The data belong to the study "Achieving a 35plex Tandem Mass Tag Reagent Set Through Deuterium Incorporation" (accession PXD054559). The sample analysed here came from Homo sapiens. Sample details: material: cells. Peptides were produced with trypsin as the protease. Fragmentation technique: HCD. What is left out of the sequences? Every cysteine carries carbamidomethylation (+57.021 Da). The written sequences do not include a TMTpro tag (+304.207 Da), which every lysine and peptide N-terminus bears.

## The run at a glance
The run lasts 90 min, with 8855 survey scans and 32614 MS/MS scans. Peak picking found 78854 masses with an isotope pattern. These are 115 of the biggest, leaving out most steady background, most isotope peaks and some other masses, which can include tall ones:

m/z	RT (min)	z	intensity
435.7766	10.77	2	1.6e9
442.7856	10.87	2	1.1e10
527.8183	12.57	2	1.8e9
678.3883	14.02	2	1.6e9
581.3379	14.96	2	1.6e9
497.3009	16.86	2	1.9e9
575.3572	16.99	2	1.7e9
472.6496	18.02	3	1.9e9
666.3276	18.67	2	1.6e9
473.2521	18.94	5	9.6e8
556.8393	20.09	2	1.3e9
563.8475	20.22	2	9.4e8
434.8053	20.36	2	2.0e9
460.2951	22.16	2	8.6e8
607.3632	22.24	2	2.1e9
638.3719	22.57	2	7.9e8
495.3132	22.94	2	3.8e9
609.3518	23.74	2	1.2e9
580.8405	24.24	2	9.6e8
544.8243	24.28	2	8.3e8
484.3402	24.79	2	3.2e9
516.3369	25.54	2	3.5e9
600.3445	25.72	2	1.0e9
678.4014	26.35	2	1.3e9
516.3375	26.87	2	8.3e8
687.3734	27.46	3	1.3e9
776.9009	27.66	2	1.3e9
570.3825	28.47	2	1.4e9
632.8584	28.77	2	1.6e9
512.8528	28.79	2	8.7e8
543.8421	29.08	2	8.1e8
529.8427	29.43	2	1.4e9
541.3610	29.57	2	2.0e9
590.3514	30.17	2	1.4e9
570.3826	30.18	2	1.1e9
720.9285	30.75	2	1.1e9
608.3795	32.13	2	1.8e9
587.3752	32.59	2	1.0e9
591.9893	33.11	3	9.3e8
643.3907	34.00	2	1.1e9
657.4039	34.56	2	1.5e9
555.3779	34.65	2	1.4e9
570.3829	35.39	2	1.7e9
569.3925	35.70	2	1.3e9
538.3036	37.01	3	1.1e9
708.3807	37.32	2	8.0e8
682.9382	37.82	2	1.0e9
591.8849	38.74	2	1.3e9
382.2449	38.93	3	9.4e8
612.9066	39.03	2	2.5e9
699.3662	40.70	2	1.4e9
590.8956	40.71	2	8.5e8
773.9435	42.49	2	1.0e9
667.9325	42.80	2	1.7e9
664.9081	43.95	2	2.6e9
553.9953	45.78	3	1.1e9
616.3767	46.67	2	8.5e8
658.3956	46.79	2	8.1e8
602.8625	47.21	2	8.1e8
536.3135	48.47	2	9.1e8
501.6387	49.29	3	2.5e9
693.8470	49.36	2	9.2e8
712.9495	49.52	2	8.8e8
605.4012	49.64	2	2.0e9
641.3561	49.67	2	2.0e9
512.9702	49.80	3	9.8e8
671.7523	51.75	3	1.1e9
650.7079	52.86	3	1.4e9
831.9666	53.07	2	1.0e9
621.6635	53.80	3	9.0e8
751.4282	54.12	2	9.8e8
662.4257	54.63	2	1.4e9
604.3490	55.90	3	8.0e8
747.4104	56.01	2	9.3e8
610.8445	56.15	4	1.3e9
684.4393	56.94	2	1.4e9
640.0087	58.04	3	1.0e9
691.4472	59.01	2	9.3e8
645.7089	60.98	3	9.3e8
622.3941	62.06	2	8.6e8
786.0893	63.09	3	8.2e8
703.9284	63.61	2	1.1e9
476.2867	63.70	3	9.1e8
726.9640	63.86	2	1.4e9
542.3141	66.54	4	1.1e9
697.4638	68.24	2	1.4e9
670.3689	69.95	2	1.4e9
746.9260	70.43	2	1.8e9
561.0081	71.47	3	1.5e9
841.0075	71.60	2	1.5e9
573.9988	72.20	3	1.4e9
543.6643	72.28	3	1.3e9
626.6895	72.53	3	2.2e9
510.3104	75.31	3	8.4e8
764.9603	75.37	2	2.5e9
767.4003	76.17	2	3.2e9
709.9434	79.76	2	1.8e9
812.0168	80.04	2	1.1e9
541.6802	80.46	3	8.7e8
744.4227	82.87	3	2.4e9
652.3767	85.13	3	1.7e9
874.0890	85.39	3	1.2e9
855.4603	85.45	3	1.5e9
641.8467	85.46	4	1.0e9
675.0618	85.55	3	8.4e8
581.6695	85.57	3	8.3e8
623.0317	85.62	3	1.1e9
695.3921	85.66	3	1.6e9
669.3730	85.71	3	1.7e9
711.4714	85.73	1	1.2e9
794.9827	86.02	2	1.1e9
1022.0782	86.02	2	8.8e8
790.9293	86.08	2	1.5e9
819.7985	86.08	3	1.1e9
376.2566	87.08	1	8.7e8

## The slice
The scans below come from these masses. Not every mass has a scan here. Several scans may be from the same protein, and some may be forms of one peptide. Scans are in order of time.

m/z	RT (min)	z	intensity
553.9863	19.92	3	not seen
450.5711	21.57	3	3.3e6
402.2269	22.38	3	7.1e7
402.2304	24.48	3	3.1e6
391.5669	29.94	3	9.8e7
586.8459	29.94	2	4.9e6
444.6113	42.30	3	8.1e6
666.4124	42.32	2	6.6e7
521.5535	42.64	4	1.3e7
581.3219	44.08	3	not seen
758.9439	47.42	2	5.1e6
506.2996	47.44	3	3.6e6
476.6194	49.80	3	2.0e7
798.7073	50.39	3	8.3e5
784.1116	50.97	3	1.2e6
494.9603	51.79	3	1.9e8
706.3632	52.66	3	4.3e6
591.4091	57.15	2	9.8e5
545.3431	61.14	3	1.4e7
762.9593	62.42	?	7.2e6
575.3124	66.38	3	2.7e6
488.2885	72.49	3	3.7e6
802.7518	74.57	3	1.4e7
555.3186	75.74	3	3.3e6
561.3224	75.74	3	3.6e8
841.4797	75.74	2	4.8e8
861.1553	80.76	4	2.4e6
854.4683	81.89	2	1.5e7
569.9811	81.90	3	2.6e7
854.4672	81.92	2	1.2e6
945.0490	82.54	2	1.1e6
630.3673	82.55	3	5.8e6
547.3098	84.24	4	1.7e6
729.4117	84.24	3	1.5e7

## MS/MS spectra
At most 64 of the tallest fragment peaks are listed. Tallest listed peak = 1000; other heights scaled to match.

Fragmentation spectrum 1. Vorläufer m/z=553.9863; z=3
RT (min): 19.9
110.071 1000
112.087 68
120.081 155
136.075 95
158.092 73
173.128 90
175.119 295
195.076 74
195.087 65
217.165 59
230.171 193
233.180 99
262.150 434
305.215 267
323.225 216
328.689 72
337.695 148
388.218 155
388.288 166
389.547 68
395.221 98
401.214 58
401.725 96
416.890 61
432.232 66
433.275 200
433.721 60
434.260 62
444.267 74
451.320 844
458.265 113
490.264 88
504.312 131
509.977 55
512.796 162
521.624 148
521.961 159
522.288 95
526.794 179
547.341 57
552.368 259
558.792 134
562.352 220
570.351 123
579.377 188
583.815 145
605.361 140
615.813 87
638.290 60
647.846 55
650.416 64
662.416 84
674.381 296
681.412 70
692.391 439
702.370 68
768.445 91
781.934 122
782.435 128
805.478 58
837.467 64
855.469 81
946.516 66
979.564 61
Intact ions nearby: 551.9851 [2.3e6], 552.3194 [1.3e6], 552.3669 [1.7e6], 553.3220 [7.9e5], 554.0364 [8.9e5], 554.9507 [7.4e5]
Best hit: QATSISSETK
Assignment confidence: high
Other possibilities: none in contention
Identified fragments: y1 = 451.320 | y2 = 552.368 | y3 = 681.412 | y4 = 768.445 | y5 = 855.469 | b1 = 433.275 | b2 = 504.312 | b3 = 605.361 | b4 = 692.391 | b5 = 805.478 | y5-18 = 837.467 | b4-18 = 674.381 | whole tag = 305.215

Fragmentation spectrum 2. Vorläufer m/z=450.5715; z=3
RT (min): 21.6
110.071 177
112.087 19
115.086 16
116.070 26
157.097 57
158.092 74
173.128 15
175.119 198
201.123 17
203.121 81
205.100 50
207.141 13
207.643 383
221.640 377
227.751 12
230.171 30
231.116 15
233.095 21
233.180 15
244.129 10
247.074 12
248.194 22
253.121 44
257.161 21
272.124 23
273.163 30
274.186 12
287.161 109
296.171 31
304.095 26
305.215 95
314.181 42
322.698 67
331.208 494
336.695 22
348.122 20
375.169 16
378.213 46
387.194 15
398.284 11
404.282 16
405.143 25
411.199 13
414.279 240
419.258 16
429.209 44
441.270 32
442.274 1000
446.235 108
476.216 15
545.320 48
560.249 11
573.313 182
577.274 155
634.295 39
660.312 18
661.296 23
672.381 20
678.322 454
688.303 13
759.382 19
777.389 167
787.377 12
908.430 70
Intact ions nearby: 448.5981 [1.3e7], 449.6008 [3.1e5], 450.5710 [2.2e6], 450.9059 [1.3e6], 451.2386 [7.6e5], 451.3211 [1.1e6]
Best hit: HMVTMDGVR
Assignment confidence: high
Other possibilities: none in contention
Identified fragments: y1 = 175.119 | y2 = 274.186 | y3 = 331.208 | y4 = 446.235 | y5 = 577.274 | y6 = 678.322 | y7 = 777.389 | y8 = 908.430 | b1 = 442.274 | b1(2+) = 221.640 | b2 = 573.313 | b2(2+) = 287.161 | b3 = 672.381 | b3(2+) = 336.695 | y1-17 = 158.092 | y2-17 = 257.161 | y3-17 = 314.181 | y4-17 = 429.209 | y5-17 = 560.249 | y6-18 = 660.312 | y6-17 = 661.296 | y7-18 = 759.382 | b4-18(2+) = 378.213 | a1 = 414.279 | a2 = 545.320 | internal-GV = 157.097 | internal-VT-28 = 173.128 | internal-VT = 201.123 | internal-MV-28 = 203.121 | internal-TM-28 = 205.100 | internal-MV = 231.116 | internal-TM = 233.095 | internal-MD = 247.074 | internal-DGV = 272.124 | internal-MDG = 304.095 | internal-TMD = 348.122 | internal-TMDG = 405.143 | imm(H) = 110.071 | imm(R-17) = 112.087 | whole tag = 305.215

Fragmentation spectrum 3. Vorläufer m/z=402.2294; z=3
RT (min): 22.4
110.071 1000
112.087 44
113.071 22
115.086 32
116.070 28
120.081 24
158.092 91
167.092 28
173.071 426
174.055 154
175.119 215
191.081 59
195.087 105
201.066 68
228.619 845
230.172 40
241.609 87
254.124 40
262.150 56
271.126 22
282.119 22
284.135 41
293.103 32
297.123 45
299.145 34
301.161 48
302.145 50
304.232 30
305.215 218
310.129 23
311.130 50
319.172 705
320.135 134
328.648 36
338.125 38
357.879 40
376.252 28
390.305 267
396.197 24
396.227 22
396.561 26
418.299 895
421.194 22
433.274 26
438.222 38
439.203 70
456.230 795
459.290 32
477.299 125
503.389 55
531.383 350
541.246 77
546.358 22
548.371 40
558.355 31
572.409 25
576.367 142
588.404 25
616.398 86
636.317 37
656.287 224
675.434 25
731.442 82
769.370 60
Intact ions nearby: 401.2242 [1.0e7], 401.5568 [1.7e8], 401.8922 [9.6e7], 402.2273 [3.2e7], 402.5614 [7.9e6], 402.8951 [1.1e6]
Best hit: LLW[Dioxidation]HGSR
Assignment confidence: fairly high
Other possibilities: none in contention
Identified fragments: y1 = 175.119 | y2 = 262.150 | y3 = 319.172 | y4 = 456.230 | y4(2+) = 228.619 | b1 = 418.299 | b2 = 531.383 | y1-17 = 158.092 | y3-18 = 301.161 | y3-17 = 302.145 | y4-18 = 438.222 | y4-17 = 439.203 | y5-18 = 656.287 | y5-18(2+) = 328.648 | y6-18 = 769.370 | b3-18 = 731.442 | a1 = 390.305 | a2 = 503.389 | parent-18(3+) = 396.227 | internal-HG-28 = 167.092 | internal-HG = 195.087 | internal-HGS = 282.119 | imm(H) = 110.071 | imm(R-17) = 112.087 | whole tag = 305.215 | parent-18(3+)+i = 396.561

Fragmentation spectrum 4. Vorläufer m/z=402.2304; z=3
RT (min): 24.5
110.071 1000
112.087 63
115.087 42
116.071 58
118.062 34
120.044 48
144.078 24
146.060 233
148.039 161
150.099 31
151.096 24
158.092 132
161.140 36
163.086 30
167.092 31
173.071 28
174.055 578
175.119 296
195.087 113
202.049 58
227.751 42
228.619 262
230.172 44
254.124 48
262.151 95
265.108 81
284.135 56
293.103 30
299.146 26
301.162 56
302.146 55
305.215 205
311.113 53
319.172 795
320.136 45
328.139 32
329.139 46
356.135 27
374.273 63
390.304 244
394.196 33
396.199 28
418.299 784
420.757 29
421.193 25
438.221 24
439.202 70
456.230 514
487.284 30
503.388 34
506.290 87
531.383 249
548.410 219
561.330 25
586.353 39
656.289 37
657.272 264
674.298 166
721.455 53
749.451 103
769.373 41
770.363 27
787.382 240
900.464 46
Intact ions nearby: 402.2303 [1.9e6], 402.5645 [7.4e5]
The same precursor as scan 3, but 2 min later. Shared peaks include scan 3's b1, b2, y1, y2, y3, y4 and y4(2+).
Best hit: LLW[Dioxidation]HGSR
Assignment confidence: fairly high
Other possibilities: none in contention
Identified fragments: y1 = 175.119 | y2 = 262.151 | y3 = 319.172 | y4 = 456.230 | y4(2+) = 228.619 | y5 = 674.298 | y6 = 787.382 | y6(2+) = 394.196 | b1 = 418.299 | b2 = 531.383 | b3 = 749.451 | y1-17 = 158.092 | y3-18 = 301.162 | y3-17 = 302.146 | y4-18 = 438.221 | y4-17 = 439.202 | y5-18 = 656.289 | y5-17 = 657.272 | y5-17(2+) = 329.139 | y6-18 = 769.373 | y6-17 = 770.363 | a1 = 390.304 | a2 = 503.388 | a3 = 721.455 | internal-HG-28 = 167.092 | internal-HG = 195.087 | internal-W[Dioxidation]H-28 = 328.139 | internal-W[Dioxidation]H = 356.135 | imm(H) = 110.071 | imm(R-17) = 112.087 | whole tag = 305.215

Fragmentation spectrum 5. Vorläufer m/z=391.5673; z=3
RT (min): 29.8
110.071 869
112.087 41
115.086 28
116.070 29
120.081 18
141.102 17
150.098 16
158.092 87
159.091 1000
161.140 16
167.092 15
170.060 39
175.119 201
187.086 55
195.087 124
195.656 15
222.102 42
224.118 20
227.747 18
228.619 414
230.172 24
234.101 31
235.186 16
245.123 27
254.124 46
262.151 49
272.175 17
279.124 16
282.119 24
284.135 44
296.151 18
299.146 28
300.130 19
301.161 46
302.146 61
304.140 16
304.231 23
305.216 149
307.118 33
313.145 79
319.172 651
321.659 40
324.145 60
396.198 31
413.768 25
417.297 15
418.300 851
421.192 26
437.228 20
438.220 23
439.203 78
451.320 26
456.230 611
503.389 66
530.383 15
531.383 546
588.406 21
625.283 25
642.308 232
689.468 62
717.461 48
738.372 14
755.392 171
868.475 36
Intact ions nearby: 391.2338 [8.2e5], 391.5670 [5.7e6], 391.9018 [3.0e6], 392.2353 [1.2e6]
Against scan 3, the neutral mass is about 31.99 Da lighter. The peaks in common include that scan's b1, b2, y1, y2, y3, y4 and y4(2+).
Best hit: LLWHGSR
Assignment confidence: high
Other possibilities: none in contention
Identified fragments: y1 = 175.119 | y2 = 262.151 | y3 = 319.172 | y4 = 456.230 | y4(2+) = 228.619 | y5 = 642.308 | y5(2+) = 321.659 | y6 = 755.392 | b1 = 418.300 | b2 = 531.383 | b3 = 717.461 | y1-17 = 158.092 | y2-17 = 245.123 | y3-18 = 301.161 | y3-17 = 302.146 | y4-18 = 438.220 | y4-17 = 439.203 | y5-17 = 625.283 | y5-17(2+) = 313.145 | y6-17 = 738.372 | a2 = 503.389 | a3 = 689.468 | internal-HG-28 = 167.092 | internal-HG = 195.087 | internal-HGS = 282.119 | internal-WH-28 = 296.151 | internal-WH = 324.145 | internal-LWH = 437.228 | imm(H) = 110.071 | imm(R-17) = 112.087 | imm(W) = 159.091 | whole tag = 305.216

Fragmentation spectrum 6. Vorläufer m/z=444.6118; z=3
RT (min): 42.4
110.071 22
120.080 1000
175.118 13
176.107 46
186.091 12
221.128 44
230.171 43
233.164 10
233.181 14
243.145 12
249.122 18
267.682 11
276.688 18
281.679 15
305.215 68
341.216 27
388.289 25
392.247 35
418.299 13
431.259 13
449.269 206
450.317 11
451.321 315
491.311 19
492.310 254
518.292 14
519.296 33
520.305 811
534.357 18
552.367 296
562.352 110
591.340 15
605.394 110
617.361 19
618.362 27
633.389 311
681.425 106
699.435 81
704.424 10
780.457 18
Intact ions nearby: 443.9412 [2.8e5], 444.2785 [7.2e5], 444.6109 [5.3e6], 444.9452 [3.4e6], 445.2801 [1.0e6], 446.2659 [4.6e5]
Best hit: SGAIFTK
Assignment confidence: high
Other possibilities: none in contention
Identified fragments: y1 = 451.321 | y2 = 552.367 | y2(2+) = 276.688 | y3 = 699.435 | b1 = 392.247 | b2 = 449.269 | b3 = 520.305 | b4 = 633.389 | b5 = 780.457 | y2-18 = 534.357 | y2-18(2+) = 267.682 | y3-18 = 681.425 | y3-18(2+) = 341.216 | b2-18 = 431.259 | a3 = 492.310 | a4 = 605.394 | internal-FT-28 = 221.128 | internal-FT = 249.122 | imm(F) = 120.080 | whole tag = 305.215

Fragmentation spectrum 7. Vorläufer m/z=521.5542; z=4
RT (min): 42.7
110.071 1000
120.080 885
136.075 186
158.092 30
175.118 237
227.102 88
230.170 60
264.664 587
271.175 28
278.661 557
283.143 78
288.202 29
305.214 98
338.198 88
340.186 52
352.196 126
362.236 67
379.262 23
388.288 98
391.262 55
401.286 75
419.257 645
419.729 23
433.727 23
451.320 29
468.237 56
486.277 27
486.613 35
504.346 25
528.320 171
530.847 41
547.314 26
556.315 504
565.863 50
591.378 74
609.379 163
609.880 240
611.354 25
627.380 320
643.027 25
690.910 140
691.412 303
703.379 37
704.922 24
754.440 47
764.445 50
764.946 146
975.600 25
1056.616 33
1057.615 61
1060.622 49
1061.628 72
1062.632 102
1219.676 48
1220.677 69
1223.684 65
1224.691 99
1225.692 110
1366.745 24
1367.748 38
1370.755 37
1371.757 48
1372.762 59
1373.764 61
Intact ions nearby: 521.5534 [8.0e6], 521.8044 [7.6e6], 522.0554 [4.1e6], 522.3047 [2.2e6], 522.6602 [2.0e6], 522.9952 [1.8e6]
Best hit: GGHFYSAKPEILR
Assignment confidence: high
Other possibilities: none in contention
Identified fragments: y1 = 175.118 | y2 = 288.202 | y3 = 401.286 | y5 = 627.380 | y7(2+) = 565.863 | y8(2+) = 609.379 | y9(2+) = 690.910 | y10(2+) = 764.445 | b1 = 362.236 | b2 = 419.257 | b3 = 556.315 | b3(2+) = 278.661 | b4 = 703.379 | b4(2+) = 352.196 | b5(2+) = 433.727 | b8(3+) = 486.277 | y1-17 = 158.092 | y2-17 = 271.175 | b6-18(2+) = 468.237 | a2 = 391.262 | a3 = 528.320 | internal-PE = 227.102 | internal-PEI = 340.186 | internal-AK = 504.346 | internal-SAK = 591.378 | internal-YSAK = 754.440 | imm(H) = 110.071 | imm(F) = 120.080 | imm(Y) = 136.075 | whole tag = 305.214 | b8(3+)+i = 486.613 | y8(2+)+i = 609.880

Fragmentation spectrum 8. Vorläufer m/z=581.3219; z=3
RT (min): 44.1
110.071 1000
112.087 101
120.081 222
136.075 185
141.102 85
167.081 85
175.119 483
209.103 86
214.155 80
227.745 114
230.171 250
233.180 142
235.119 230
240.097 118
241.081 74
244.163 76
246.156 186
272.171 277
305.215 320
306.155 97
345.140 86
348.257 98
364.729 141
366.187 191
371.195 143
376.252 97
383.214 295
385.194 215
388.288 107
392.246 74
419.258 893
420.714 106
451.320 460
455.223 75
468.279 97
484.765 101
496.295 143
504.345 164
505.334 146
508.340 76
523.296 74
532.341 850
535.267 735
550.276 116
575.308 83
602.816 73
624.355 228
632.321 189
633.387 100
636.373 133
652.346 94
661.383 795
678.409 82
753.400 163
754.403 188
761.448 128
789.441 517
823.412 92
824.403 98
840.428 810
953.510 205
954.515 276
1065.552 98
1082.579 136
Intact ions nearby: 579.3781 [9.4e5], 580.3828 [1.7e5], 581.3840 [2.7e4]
Best hit: NLEQISEQIHAR
Assignment confidence: high
Other possibilities: none in contention
Identified fragments: y1 = 175.119 | y2 = 246.156 | y3 = 383.214 | y4 = 496.295 | y5 = 624.355 | y6 = 753.400 | y7 = 840.428 | y7(2+) = 420.714 | y8 = 953.510 | b1 = 419.258 | b2 = 532.341 | b3 = 661.383 | b4 = 789.441 | y3-17 = 366.187 | y7-17 = 823.412 | a2 = 504.345 | a3 = 633.387 | a4 = 761.448 | internal-HA = 209.103 | internal-SEQ = 345.140 | imm(H) = 110.071 | imm(R-17) = 112.087 | whole tag = 305.215

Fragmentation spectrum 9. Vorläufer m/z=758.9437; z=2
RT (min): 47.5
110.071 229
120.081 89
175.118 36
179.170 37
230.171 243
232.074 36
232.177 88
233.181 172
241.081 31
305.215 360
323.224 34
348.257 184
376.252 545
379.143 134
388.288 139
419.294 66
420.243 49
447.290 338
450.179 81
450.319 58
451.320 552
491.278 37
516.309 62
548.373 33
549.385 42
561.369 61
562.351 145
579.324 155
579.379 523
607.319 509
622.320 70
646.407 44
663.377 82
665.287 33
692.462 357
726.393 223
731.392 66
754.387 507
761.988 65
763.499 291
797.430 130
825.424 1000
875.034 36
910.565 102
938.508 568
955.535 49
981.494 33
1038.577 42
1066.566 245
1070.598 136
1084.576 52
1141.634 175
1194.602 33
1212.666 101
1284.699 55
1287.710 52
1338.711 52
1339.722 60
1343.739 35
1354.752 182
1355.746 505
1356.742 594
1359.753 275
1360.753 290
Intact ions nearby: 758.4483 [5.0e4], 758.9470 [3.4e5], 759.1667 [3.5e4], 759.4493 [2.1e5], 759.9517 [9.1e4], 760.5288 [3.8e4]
Best hit: AACFAIQK
Assignment confidence: high
Other possibilities: none in contention
Identified fragments: y1 = 451.320 | y2 = 579.379 | y3 = 692.462 | y4 = 763.499 | y5 = 910.565 | y6 = 1070.598 | y7 = 1141.634 | b1 = 376.252 | b2 = 447.290 | b3 = 607.319 | b4 = 754.387 | b5 = 825.424 | b6 = 938.508 | b7 = 1066.566 | y2-18 = 561.369 | y2-17 = 562.351 | a1 = 348.257 | a2 = 419.294 | a3 = 579.324 | a4 = 726.393 | a5 = 797.430 | a7 = 1038.577 | internal-AC = 232.074 | internal-ACF = 379.143 | internal-ACFA = 450.179 | imm(F) = 120.081 | whole tag = 305.215

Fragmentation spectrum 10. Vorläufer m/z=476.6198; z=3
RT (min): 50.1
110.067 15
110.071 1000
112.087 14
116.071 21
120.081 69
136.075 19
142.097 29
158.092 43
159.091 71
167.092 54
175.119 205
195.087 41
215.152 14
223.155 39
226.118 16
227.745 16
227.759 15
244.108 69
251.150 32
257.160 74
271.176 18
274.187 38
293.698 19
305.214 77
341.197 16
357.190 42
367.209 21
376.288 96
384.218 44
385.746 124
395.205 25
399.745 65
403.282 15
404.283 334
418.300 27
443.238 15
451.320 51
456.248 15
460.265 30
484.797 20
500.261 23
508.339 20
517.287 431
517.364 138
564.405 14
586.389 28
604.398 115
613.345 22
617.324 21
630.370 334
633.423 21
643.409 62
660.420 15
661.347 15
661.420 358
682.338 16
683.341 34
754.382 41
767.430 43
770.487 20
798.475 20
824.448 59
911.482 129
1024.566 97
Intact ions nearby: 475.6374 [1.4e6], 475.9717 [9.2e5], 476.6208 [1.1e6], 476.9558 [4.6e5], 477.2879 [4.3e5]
Best hit: VISGHLGWVR
Assignment confidence: high
Other possibilities: none in contention
Identified fragments: y1 = 175.119 | y2 = 274.187 | y3 = 460.265 | y4 = 517.287 | y5 = 630.370 | y6 = 767.430 | y6(2+) = 384.218 | y7 = 824.448 | y8 = 911.482 | y8(2+) = 456.248 | y9 = 1024.566 | b1 = 404.283 | b2 = 517.364 | b3 = 604.398 | b4 = 661.420 | b5 = 798.475 | b5(2+) = 399.745 | b7(2+) = 484.797 | y1-17 = 158.092 | y2-17 = 257.160 | y3-17 = 443.238 | y4-17 = 500.261 | y5-17 = 613.345 | b3-18 = 586.389 | b4-18 = 643.409 | a1 = 376.288 | a4 = 633.423 | a5 = 770.487 | internal-GH-28 = 167.092 | internal-GH = 195.087 | internal-HL-28 = 223.155 | internal-GW = 244.108 | internal-HL = 251.150 | internal-LGW = 357.190 | internal-ISGH = 395.205 | imm(H) = 110.071 | imm(R-17) = 112.087 | imm(W) = 159.091 | whole tag = 305.214

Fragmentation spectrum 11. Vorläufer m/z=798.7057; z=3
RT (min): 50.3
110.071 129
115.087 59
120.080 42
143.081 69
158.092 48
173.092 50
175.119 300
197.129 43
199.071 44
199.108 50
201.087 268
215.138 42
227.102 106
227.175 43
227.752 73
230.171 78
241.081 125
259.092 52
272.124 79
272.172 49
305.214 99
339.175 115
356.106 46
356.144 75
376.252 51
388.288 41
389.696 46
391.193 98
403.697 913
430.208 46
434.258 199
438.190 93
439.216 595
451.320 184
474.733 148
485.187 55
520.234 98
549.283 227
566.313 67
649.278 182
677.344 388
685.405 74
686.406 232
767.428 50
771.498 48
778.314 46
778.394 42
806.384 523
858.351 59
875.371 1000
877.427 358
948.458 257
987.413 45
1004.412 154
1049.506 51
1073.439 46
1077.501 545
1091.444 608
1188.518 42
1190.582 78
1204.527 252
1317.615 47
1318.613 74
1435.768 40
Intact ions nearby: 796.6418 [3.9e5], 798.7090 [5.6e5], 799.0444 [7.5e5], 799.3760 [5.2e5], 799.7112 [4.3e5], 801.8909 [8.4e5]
Best hit: EDQEAAELLSEPEEESER
Assignment confidence: high
Other possibilities: none in contention
Identified fragments: y1 = 175.119 | y3 = 391.193 | y4 = 520.234 | y5 = 649.278 | y6 = 778.314 | y7 = 875.371 | y7(2+) = 438.190 | y8 = 1004.412 | y9 = 1091.444 | y10 = 1204.527 | y11 = 1317.615 | b1 = 434.258 | b2 = 549.283 | b3 = 677.344 | b4 = 806.384 | b5 = 877.427 | b6 = 948.458 | b7 = 1077.501 | b8 = 1190.582 | y1-17 = 158.092 | y7-17 = 858.351 | y9-18 = 1073.439 | a4 = 778.394 | a7 = 1049.506 | internal-AA-28 = 115.087 | internal-AA = 143.081 | internal-EA-28 = 173.092 | internal-EP-28 = 199.108 | internal-EA = 201.087 | internal-EP = 227.102 | internal-LL = 227.175 | internal-EE-18 = 241.081 | internal-EE = 259.092 | internal-EAA = 272.124 | internal-EPE = 356.144 | internal-EPEE = 485.187 | whole tag = 305.214 | y11+i = 1318.613

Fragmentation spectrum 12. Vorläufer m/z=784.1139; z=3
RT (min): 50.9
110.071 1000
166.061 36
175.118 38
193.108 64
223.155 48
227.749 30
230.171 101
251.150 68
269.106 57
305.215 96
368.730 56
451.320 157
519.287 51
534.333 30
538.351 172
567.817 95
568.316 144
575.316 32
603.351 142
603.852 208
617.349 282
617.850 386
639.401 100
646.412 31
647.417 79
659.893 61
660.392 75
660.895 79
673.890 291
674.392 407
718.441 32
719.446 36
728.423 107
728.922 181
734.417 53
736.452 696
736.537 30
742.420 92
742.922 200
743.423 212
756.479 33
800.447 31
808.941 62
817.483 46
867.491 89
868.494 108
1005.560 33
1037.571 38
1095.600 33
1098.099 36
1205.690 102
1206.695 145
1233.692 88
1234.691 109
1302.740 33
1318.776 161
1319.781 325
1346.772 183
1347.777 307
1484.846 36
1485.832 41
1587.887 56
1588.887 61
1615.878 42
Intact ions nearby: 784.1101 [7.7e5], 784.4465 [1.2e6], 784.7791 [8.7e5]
Best hit: LRNEYGPVLHMPTSK
Assignment confidence: high
Other possibilities: none in contention
Identified fragments: y1 = 451.320 | y2 = 538.351 | y3 = 639.401 | y4 = 736.452 | y4(2+) = 368.730 | y5 = 867.491 | b4 = 817.483 | b6 = 1037.571 | b6(2+) = 519.287 | b7(2+) = 567.817 | b8 = 1233.692 | b8(2+) = 617.349 | b9 = 1346.772 | b9(2+) = 673.890 | b10(2+) = 742.420 | y4-18 = 718.441 | a8 = 1205.690 | a9 = 1318.776 | internal-LH-28 = 223.155 | internal-LH = 251.150 | internal-HM = 269.106 | imm(H) = 110.071 | whole tag = 305.215 | b8(2+)+i = 617.850 | b9(2+)+i = 674.392 | a8+i = 1206.695 | b8+i = 1234.691

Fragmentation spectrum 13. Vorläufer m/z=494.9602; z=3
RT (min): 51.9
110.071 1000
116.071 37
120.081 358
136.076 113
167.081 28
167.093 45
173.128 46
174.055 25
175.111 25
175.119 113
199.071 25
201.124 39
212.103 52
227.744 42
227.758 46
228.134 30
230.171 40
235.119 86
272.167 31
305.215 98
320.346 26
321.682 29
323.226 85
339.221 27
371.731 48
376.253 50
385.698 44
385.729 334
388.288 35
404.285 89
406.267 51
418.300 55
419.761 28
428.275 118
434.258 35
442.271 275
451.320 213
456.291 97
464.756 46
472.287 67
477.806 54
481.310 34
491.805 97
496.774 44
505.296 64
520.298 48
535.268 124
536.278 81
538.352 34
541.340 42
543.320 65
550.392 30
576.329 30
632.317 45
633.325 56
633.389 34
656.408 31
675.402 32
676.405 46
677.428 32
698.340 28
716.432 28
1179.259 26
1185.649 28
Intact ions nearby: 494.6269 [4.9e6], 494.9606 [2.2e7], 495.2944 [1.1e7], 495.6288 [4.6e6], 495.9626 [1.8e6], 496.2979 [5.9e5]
Best hit: no confident match

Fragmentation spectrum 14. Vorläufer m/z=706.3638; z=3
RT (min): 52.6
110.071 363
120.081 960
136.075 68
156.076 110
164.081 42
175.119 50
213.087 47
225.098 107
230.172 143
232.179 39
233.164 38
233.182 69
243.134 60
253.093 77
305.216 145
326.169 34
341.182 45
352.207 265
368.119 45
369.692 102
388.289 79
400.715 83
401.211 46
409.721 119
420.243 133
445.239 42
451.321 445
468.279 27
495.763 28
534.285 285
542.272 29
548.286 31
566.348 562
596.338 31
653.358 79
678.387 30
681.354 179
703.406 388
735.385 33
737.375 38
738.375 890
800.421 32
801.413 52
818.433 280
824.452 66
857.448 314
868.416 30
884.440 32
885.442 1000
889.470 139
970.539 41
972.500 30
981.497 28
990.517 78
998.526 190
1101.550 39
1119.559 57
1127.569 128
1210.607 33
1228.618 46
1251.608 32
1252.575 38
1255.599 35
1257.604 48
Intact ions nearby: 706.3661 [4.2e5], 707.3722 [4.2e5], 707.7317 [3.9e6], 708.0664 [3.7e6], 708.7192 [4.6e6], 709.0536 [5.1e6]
Best hit: DNFGFIETAN[Deamidated]HDK
Assignment confidence: high
Other possibilities: none in contention
Identified fragments: y1 = 451.321 | y2 = 566.348 | y3 = 703.406 | y3(2+) = 352.207 | y4 = 818.433 | y4(2+) = 409.721 | y5 = 889.470 | y5(2+) = 445.239 | y6 = 990.517 | y6(2+) = 495.763 | y7 = 1119.559 | b1 = 420.243 | b2 = 534.285 | b3 = 681.354 | b4 = 738.375 | b5 = 885.442 | b6 = 998.526 | b7 = 1127.569 | b8 = 1228.618 | y4-18 = 800.421 | y4-17 = 801.413 | y4-18(2+) = 400.715 | y4-17(2+) = 401.211 | y6-18 = 972.500 | y7-18 = 1101.550 | b5-17 = 868.416 | b6-17 = 981.497 | b8-18 = 1210.607 | a3 = 653.358 | a5 = 857.448 | internal-N[Deamidated]H-28 = 225.098 | internal-IE = 243.134 | internal-N[Deamidated]H = 253.093 | internal-N[Deamidated]HD = 368.119 | imm(H) = 110.071 | imm(F) = 120.081 | whole tag = 305.216

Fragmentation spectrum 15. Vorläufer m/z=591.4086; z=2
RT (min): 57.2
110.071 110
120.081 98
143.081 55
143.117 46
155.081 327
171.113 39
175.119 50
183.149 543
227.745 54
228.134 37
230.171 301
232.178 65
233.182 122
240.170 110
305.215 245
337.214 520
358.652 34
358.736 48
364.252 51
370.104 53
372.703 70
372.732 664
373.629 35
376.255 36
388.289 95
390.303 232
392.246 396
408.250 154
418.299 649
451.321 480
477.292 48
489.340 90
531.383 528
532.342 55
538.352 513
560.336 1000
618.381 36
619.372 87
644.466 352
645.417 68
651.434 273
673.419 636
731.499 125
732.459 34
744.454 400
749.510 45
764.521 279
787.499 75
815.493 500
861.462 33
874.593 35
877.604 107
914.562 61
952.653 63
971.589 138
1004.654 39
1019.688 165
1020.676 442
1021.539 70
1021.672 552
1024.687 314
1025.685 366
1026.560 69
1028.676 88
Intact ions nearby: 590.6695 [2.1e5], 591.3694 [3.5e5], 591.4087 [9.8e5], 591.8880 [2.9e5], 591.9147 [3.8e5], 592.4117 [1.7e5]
Best hit: unidentified

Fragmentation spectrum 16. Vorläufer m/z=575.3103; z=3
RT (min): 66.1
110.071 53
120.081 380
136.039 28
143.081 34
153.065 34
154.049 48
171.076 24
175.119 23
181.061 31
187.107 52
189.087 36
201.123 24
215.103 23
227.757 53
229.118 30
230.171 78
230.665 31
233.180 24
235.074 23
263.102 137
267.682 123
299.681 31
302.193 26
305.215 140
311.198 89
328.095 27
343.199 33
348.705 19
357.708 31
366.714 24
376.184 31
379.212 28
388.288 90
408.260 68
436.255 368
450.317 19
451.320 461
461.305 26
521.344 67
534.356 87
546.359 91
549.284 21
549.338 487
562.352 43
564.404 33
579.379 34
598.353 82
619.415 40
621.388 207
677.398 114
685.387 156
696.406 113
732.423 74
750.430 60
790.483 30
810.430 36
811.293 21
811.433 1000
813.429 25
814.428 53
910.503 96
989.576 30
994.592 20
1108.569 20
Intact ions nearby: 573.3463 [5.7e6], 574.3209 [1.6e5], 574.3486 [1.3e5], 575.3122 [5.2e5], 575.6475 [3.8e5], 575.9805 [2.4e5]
Best hit: MIFDVESM[Oxidation]K
Assignment confidence: fairly high
Other possibilities: none in contention
Identified fragments: y1 = 451.320 | y2 = 598.353 | y2(2+) = 299.681 | y3 = 685.387 | y3(2+) = 343.199 | y4 = 814.428 | b1 = 436.255 | b2 = 549.338 | b3 = 696.406 | b4 = 811.433 | b5 = 910.503 | y2-64 = 534.356 | y2-64(2+) = 267.682 | y3-64 = 621.388 | y3-64(2+) = 311.198 | y4-64 = 750.430 | b7-18 = 1108.569 | a1 = 408.260 | a2 = 521.344 | internal-DV-28 = 187.107 | internal-VE-28 = 201.123 | internal-DV = 215.103 | internal-VE = 229.118 | internal-SM[Oxidation] = 235.074 | internal-FD = 263.102 | internal-IFD = 376.184 | imm(F) = 120.081 | whole tag = 305.215

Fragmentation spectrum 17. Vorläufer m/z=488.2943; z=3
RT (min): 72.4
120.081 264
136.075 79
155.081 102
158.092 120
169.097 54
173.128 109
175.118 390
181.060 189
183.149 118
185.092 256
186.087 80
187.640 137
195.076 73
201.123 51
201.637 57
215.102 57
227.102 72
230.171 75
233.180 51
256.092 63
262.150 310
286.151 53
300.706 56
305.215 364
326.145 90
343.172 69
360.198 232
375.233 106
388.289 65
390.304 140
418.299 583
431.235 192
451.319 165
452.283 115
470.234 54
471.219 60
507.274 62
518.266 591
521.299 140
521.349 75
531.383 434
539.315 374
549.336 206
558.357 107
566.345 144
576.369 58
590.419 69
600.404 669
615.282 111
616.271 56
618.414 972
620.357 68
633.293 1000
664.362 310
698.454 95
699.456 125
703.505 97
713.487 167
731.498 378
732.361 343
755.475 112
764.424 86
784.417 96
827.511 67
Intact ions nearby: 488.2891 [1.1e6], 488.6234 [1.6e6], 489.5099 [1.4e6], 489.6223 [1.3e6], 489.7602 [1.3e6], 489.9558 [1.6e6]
Best hit: LLSLVDSAGQR
Assignment confidence: fairly high
Other possibilities: none in contention
Identified fragments: y1 = 175.118 | y3 = 360.198 | y4 = 431.235 | y5 = 518.266 | y6 = 633.293 | y7 = 732.361 | b1 = 418.299 | b2 = 531.383 | b3 = 618.414 | b4 = 731.498 | y1-17 = 158.092 | y2-17 = 286.151 | y3-17 = 343.172 | y6-18 = 615.282 | y6-17 = 616.271 | b3-18 = 600.404 | b4-18 = 713.487 | a1 = 390.304 | a3 = 590.419 | a4 = 703.505 | internal-LS-28 = 173.128 | internal-GQ = 186.087 | internal-LS = 201.123 | internal-VD = 215.102 | whole tag = 305.215

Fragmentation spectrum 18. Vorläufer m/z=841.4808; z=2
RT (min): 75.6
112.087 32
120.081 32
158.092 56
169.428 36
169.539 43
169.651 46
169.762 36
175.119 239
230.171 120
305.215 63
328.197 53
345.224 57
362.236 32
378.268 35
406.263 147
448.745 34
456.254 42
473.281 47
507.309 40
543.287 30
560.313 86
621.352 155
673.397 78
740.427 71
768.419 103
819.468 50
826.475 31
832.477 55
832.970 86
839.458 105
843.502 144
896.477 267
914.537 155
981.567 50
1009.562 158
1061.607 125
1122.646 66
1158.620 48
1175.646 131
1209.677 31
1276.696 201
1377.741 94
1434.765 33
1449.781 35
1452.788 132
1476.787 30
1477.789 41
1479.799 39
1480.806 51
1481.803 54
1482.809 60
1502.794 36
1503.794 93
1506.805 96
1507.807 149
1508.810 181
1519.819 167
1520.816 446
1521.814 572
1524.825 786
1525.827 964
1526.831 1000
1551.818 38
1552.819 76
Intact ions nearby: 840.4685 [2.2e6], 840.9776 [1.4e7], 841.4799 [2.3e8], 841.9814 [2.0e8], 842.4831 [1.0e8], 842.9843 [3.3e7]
Best hit: TTNFAGILSQGLR
Assignment confidence: high
Other possibilities: none in contention
Identified fragments: y1 = 175.119 | y3 = 345.224 | y4 = 473.281 | y5 = 560.313 | y6 = 673.397 | y8 = 843.502 | y9 = 914.537 | y10 = 1061.607 | y11 = 1175.646 | y12 = 1276.696 | b1 = 406.263 | b2 = 507.309 | b3 = 621.352 | b4 = 768.419 | b5 = 839.458 | b6 = 896.477 | b7 = 1009.562 | b8 = 1122.646 | b9 = 1209.677 | y1-17 = 158.092 | y3-17 = 328.197 | y4-17 = 456.254 | y5-17 = 543.287 | y8-17 = 826.475 | y11-17 = 1158.620 | b11-17 = 1377.741 | a1 = 378.268 | a4 = 740.427 | a7 = 981.567 | parent-18(2+) = 832.477 | parent-17(2+) = 832.970 | imm(R-17) = 112.087 | imm(F) = 120.081 | whole tag = 305.215

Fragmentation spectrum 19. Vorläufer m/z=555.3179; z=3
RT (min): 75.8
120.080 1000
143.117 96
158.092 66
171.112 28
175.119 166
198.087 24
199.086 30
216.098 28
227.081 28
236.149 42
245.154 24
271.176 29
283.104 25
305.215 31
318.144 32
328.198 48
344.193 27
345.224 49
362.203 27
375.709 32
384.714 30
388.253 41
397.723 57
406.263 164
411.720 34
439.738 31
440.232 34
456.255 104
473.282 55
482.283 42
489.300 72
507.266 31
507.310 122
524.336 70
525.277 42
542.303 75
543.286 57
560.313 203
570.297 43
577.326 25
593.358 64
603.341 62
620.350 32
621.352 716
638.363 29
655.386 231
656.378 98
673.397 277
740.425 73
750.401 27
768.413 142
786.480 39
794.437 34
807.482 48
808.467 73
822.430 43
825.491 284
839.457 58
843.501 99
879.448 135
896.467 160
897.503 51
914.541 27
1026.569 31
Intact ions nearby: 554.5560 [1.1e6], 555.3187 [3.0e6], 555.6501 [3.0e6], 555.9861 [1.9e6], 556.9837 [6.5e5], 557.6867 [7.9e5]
Best hit: unidentified

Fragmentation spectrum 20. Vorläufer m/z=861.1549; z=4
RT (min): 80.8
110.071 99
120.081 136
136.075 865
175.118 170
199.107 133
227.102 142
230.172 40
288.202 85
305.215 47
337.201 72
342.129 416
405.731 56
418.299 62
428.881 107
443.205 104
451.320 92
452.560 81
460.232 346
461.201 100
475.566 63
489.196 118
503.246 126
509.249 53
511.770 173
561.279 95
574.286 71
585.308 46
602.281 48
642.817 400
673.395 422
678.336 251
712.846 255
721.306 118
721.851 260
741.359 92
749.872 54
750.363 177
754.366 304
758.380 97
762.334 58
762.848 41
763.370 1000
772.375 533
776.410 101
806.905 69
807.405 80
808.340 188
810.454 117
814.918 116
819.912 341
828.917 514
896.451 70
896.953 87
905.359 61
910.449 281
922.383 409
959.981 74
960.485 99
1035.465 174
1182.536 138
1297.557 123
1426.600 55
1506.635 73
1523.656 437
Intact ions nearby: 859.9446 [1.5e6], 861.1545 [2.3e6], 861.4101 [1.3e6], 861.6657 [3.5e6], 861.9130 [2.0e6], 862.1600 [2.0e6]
Best hit: RPDHPDFDASTLYVPEDFLNSCTPGMR
Assignment confidence: fairly high
Other possibilities: none in contention
Identified fragments: y1 = 175.118 | y4 = 460.232 | y5 = 561.279 | y6 = 721.306 | y7 = 808.340 | y8 = 922.383 | y9 = 1035.465 | y10 = 1182.536 | y11 = 1297.557 | y12 = 1426.600 | y13 = 1523.656 | y13(2+) = 762.334 | b3 = 673.395 | b3(2+) = 337.201 | b4 = 810.454 | b4(2+) = 405.731 | b6(2+) = 511.770 | b7(2+) = 585.308 | b8(2+) = 642.817 | b8(3+) = 428.881 | b9(2+) = 678.336 | b9(3+) = 452.560 | b10(2+) = 721.851 | b11(2+) = 772.375 | b12(2+) = 828.917 | b13(2+) = 910.449 | b14(2+) = 959.981 | y4-17 = 443.205 | y8-17 = 905.359 | y13-17 = 1506.635 | b10-18(2+) = 712.846 | b11-18(2+) = 763.370 | b12-18(2+) = 819.912 | internal-TP = 199.107 | internal-PE = 227.102 | internal-PED = 342.129 | internal-PEDF = 489.196 | internal-PEDFL = 602.281 | imm(H) = 110.071 | imm(F) = 120.081 | imm(Y) = 136.075 | whole tag = 305.215 | b14(2+)+i = 960.485

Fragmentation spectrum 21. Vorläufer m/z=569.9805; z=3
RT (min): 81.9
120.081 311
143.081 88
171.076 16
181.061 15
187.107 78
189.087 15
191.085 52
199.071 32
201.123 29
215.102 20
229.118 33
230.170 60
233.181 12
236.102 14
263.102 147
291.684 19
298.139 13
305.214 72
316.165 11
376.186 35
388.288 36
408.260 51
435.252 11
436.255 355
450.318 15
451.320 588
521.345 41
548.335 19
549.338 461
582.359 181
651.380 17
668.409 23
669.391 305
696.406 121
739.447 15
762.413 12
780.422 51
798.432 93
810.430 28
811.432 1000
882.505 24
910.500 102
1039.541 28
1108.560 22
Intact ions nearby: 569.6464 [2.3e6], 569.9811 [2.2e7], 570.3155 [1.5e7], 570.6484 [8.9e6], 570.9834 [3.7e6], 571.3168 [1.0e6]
Relative to scan 16, the neutral mass is about 15.99 Da lighter. The peaks in common include scan 16's b1, b2, b3, b4, b5 and y1. Shifted by that mass, divided by the ion's charge: scan 16's y2 to 582.359, y2(2+) to 291.684, y3 to 669.391, y4 to 798.432.
Best hit: MIFDVESMK
Assignment confidence: high
Other possibilities: none in contention
Identified fragments: y1 = 451.320 | y2 = 582.359 | y2(2+) = 291.684 | y3 = 669.391 | y4 = 798.432 | b1 = 436.255 | b2 = 549.338 | b3 = 696.406 | b4 = 811.432 | b5 = 910.500 | b6 = 1039.541 | y3-18 = 651.380 | y4-18 = 780.422 | b7-18 = 1108.560 | a1 = 408.260 | a2 = 521.345 | a3 = 668.409 | a5 = 882.505 | internal-DV-28 = 187.107 | internal-VE-28 = 201.123 | internal-DV = 215.102 | internal-VE = 229.118 | internal-FD = 263.102 | internal-IFD = 376.186 | imm(F) = 120.081 | whole tag = 305.214

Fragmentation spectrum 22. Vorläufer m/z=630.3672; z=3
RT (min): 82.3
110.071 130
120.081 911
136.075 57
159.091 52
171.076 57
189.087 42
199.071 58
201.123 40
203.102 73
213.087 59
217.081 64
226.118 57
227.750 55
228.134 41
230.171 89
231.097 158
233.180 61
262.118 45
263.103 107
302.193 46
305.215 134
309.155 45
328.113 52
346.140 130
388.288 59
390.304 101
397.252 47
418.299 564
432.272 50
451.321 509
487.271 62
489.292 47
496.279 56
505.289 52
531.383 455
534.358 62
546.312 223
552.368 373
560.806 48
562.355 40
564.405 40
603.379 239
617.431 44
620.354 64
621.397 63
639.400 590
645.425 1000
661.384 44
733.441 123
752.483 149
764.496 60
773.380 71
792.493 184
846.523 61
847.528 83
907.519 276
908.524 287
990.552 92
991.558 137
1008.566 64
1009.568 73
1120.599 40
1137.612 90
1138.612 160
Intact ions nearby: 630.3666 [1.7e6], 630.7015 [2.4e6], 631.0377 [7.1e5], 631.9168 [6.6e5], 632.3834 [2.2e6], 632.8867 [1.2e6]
Best hit: LLNFDTELSTK
Assignment confidence: high
Other possibilities: none in contention
Identified fragments: y1 = 451.321 | y2 = 552.368 | y3 = 639.400 | y4 = 752.483 | b1 = 418.299 | b2 = 531.383 | b3 = 645.425 | b4 = 792.493 | b5 = 907.519 | b6 = 1008.566 | b7 = 1137.612 | y2-18 = 534.358 | b6-18 = 990.552 | a1 = 390.304 | a3 = 617.431 | a4 = 764.496 | internal-ST-18 = 171.076 | internal-ST = 189.087 | internal-DT-18 = 199.071 | internal-LS = 201.123 | internal-TE-28 = 203.102 | internal-TE-18 = 213.087 | internal-DT = 217.081 | internal-LN = 228.134 | internal-TE = 231.097 | internal-NF = 262.118 | internal-FD = 263.103 | imm(F) = 120.081 | whole tag = 305.215 | b5+i = 908.524 | b6+i = 1009.568

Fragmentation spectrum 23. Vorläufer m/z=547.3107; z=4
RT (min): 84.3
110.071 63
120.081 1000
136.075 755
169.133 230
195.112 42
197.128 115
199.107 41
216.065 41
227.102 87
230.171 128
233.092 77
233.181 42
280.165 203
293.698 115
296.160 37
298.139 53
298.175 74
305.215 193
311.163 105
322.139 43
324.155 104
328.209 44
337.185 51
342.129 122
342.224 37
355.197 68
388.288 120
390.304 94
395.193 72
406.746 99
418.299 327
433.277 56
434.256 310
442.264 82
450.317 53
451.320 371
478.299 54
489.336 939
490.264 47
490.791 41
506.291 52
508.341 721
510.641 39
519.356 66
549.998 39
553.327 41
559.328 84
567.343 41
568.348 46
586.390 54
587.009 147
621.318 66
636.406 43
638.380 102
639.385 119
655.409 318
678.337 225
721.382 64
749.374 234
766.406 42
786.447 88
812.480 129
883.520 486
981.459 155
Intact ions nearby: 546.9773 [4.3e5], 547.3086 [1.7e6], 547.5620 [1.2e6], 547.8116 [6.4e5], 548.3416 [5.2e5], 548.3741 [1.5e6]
Best hit: IAPPEAPVTGYMFGK
Assignment confidence: high
Other possibilities: none in contention
Identified fragments: y1 = 451.320 | y2 = 508.341 | y3 = 655.409 | y3(2+) = 328.209 | y4 = 786.447 | b1 = 418.299 | b2 = 489.336 | b3 = 586.390 | b5 = 812.480 | b6 = 883.520 | y3-17 = 638.380 | a1 = 390.304 | internal-PV-28 = 169.133 | internal-PP = 195.112 | internal-PV = 197.128 | internal-PE-28 = 199.107 | internal-PE = 227.102 | internal-PVT-18 = 280.165 | internal-PEA = 298.139 | internal-PVT = 298.175 | internal-TGY = 322.139 | internal-PPE = 324.155 | internal-PVTG = 355.197 | internal-APPE = 395.193 | imm(F) = 120.081 | imm(Y) = 136.075 | whole tag = 305.215

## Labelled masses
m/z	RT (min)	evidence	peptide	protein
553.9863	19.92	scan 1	QATSISSETK	MSH6
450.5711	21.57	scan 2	HMVTMDGVR	RNF213
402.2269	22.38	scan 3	LLW[Dioxidation]HGSR	PARP1 (or a close relative)
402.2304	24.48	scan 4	LLW[Dioxidation]HGSR	PARP1 (or a close relative)
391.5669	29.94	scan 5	LLWHGSR	PARP1 (or a close relative)
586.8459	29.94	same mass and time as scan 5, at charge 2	LLWHGSR	PARP1 (or a close relative)
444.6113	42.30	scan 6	SGAIFTK	MSH6
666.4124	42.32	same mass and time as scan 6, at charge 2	SGAIFTK	MSH6
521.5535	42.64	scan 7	GGHFYSAKPEILR	MSH6
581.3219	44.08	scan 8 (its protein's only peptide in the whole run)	NLEQISEQIHAR	SH3BP5L (rests on one peptide)
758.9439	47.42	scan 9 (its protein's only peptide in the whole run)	AACFAIQK	SPTLC1 (rests on one peptide)
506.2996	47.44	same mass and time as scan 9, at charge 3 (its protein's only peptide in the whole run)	AACFAIQK	SPTLC1 (rests on one peptide)
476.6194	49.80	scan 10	VISGHLGWVR	PLRG1
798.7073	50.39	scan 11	EDQEAAELLSEPEEESER	RNF213
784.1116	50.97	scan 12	LRNEYGPVLHMPTSK	PLRG1
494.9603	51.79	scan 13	no label	-
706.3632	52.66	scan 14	DNFGFIETAN[Deamidated]HDK	CSDE1
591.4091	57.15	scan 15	no label	-
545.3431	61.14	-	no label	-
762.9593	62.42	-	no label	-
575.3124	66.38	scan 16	MIFDVESM[Oxidation]K	PARP1
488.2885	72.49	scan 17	LLSLVDSAGQR	RNF213
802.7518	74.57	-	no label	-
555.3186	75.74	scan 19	no label	-
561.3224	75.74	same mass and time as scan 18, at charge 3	TTNFAGILSQGLR	PARP1
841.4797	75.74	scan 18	TTNFAGILSQGLR	PARP1
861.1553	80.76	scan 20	RPDHPDFDASTLYVPEDFLNSCTPGMR	MSH6
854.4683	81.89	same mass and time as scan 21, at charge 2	MIFDVESMK	PARP1
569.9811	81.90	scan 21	MIFDVESMK	PARP1
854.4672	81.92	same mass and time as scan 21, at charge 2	MIFDVESMK	PARP1
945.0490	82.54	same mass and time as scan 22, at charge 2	LLNFDTELSTK	RNF213
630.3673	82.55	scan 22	LLNFDTELSTK	RNF213
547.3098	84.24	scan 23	IAPPEAPVTGYMFGK	PARP1
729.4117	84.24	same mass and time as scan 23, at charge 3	IAPPEAPVTGYMFGK	PARP1

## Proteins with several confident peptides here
- Scans 1, 6, 7 and 20: 4 peptides of DNA mismatch repair protein Msh6 (MSH6, P52701). These scans cover residues 162-174, 325-334, 385-411 and 722-728 of its 1360 residues.
- Scans 2, 11, 17 and 22: 4 peptides of E3 ubiquitin-protein ligase RNF213 (RNF213, Q63HN8). These scans cover residues 881-891, 1249-1266, 2277-2285 and 4661-4671 of its 5207 residues.
- Scans 3, 4, 5, 16, 18, 21 and 23: 4 peptides of Poly [ADP-ribose] polymerase 1 (PARP1, P09874). These scans cover residues 675-683 and 859-893 of its 1014 residues. 1 of the peptides could also come from a close relative.
- Scans 10 and 12: 2 peptides of Pleiotropic regulator 1 (PLRG1, O43660). These scans cover residues 48-62 and 199-208 of its 514 residues.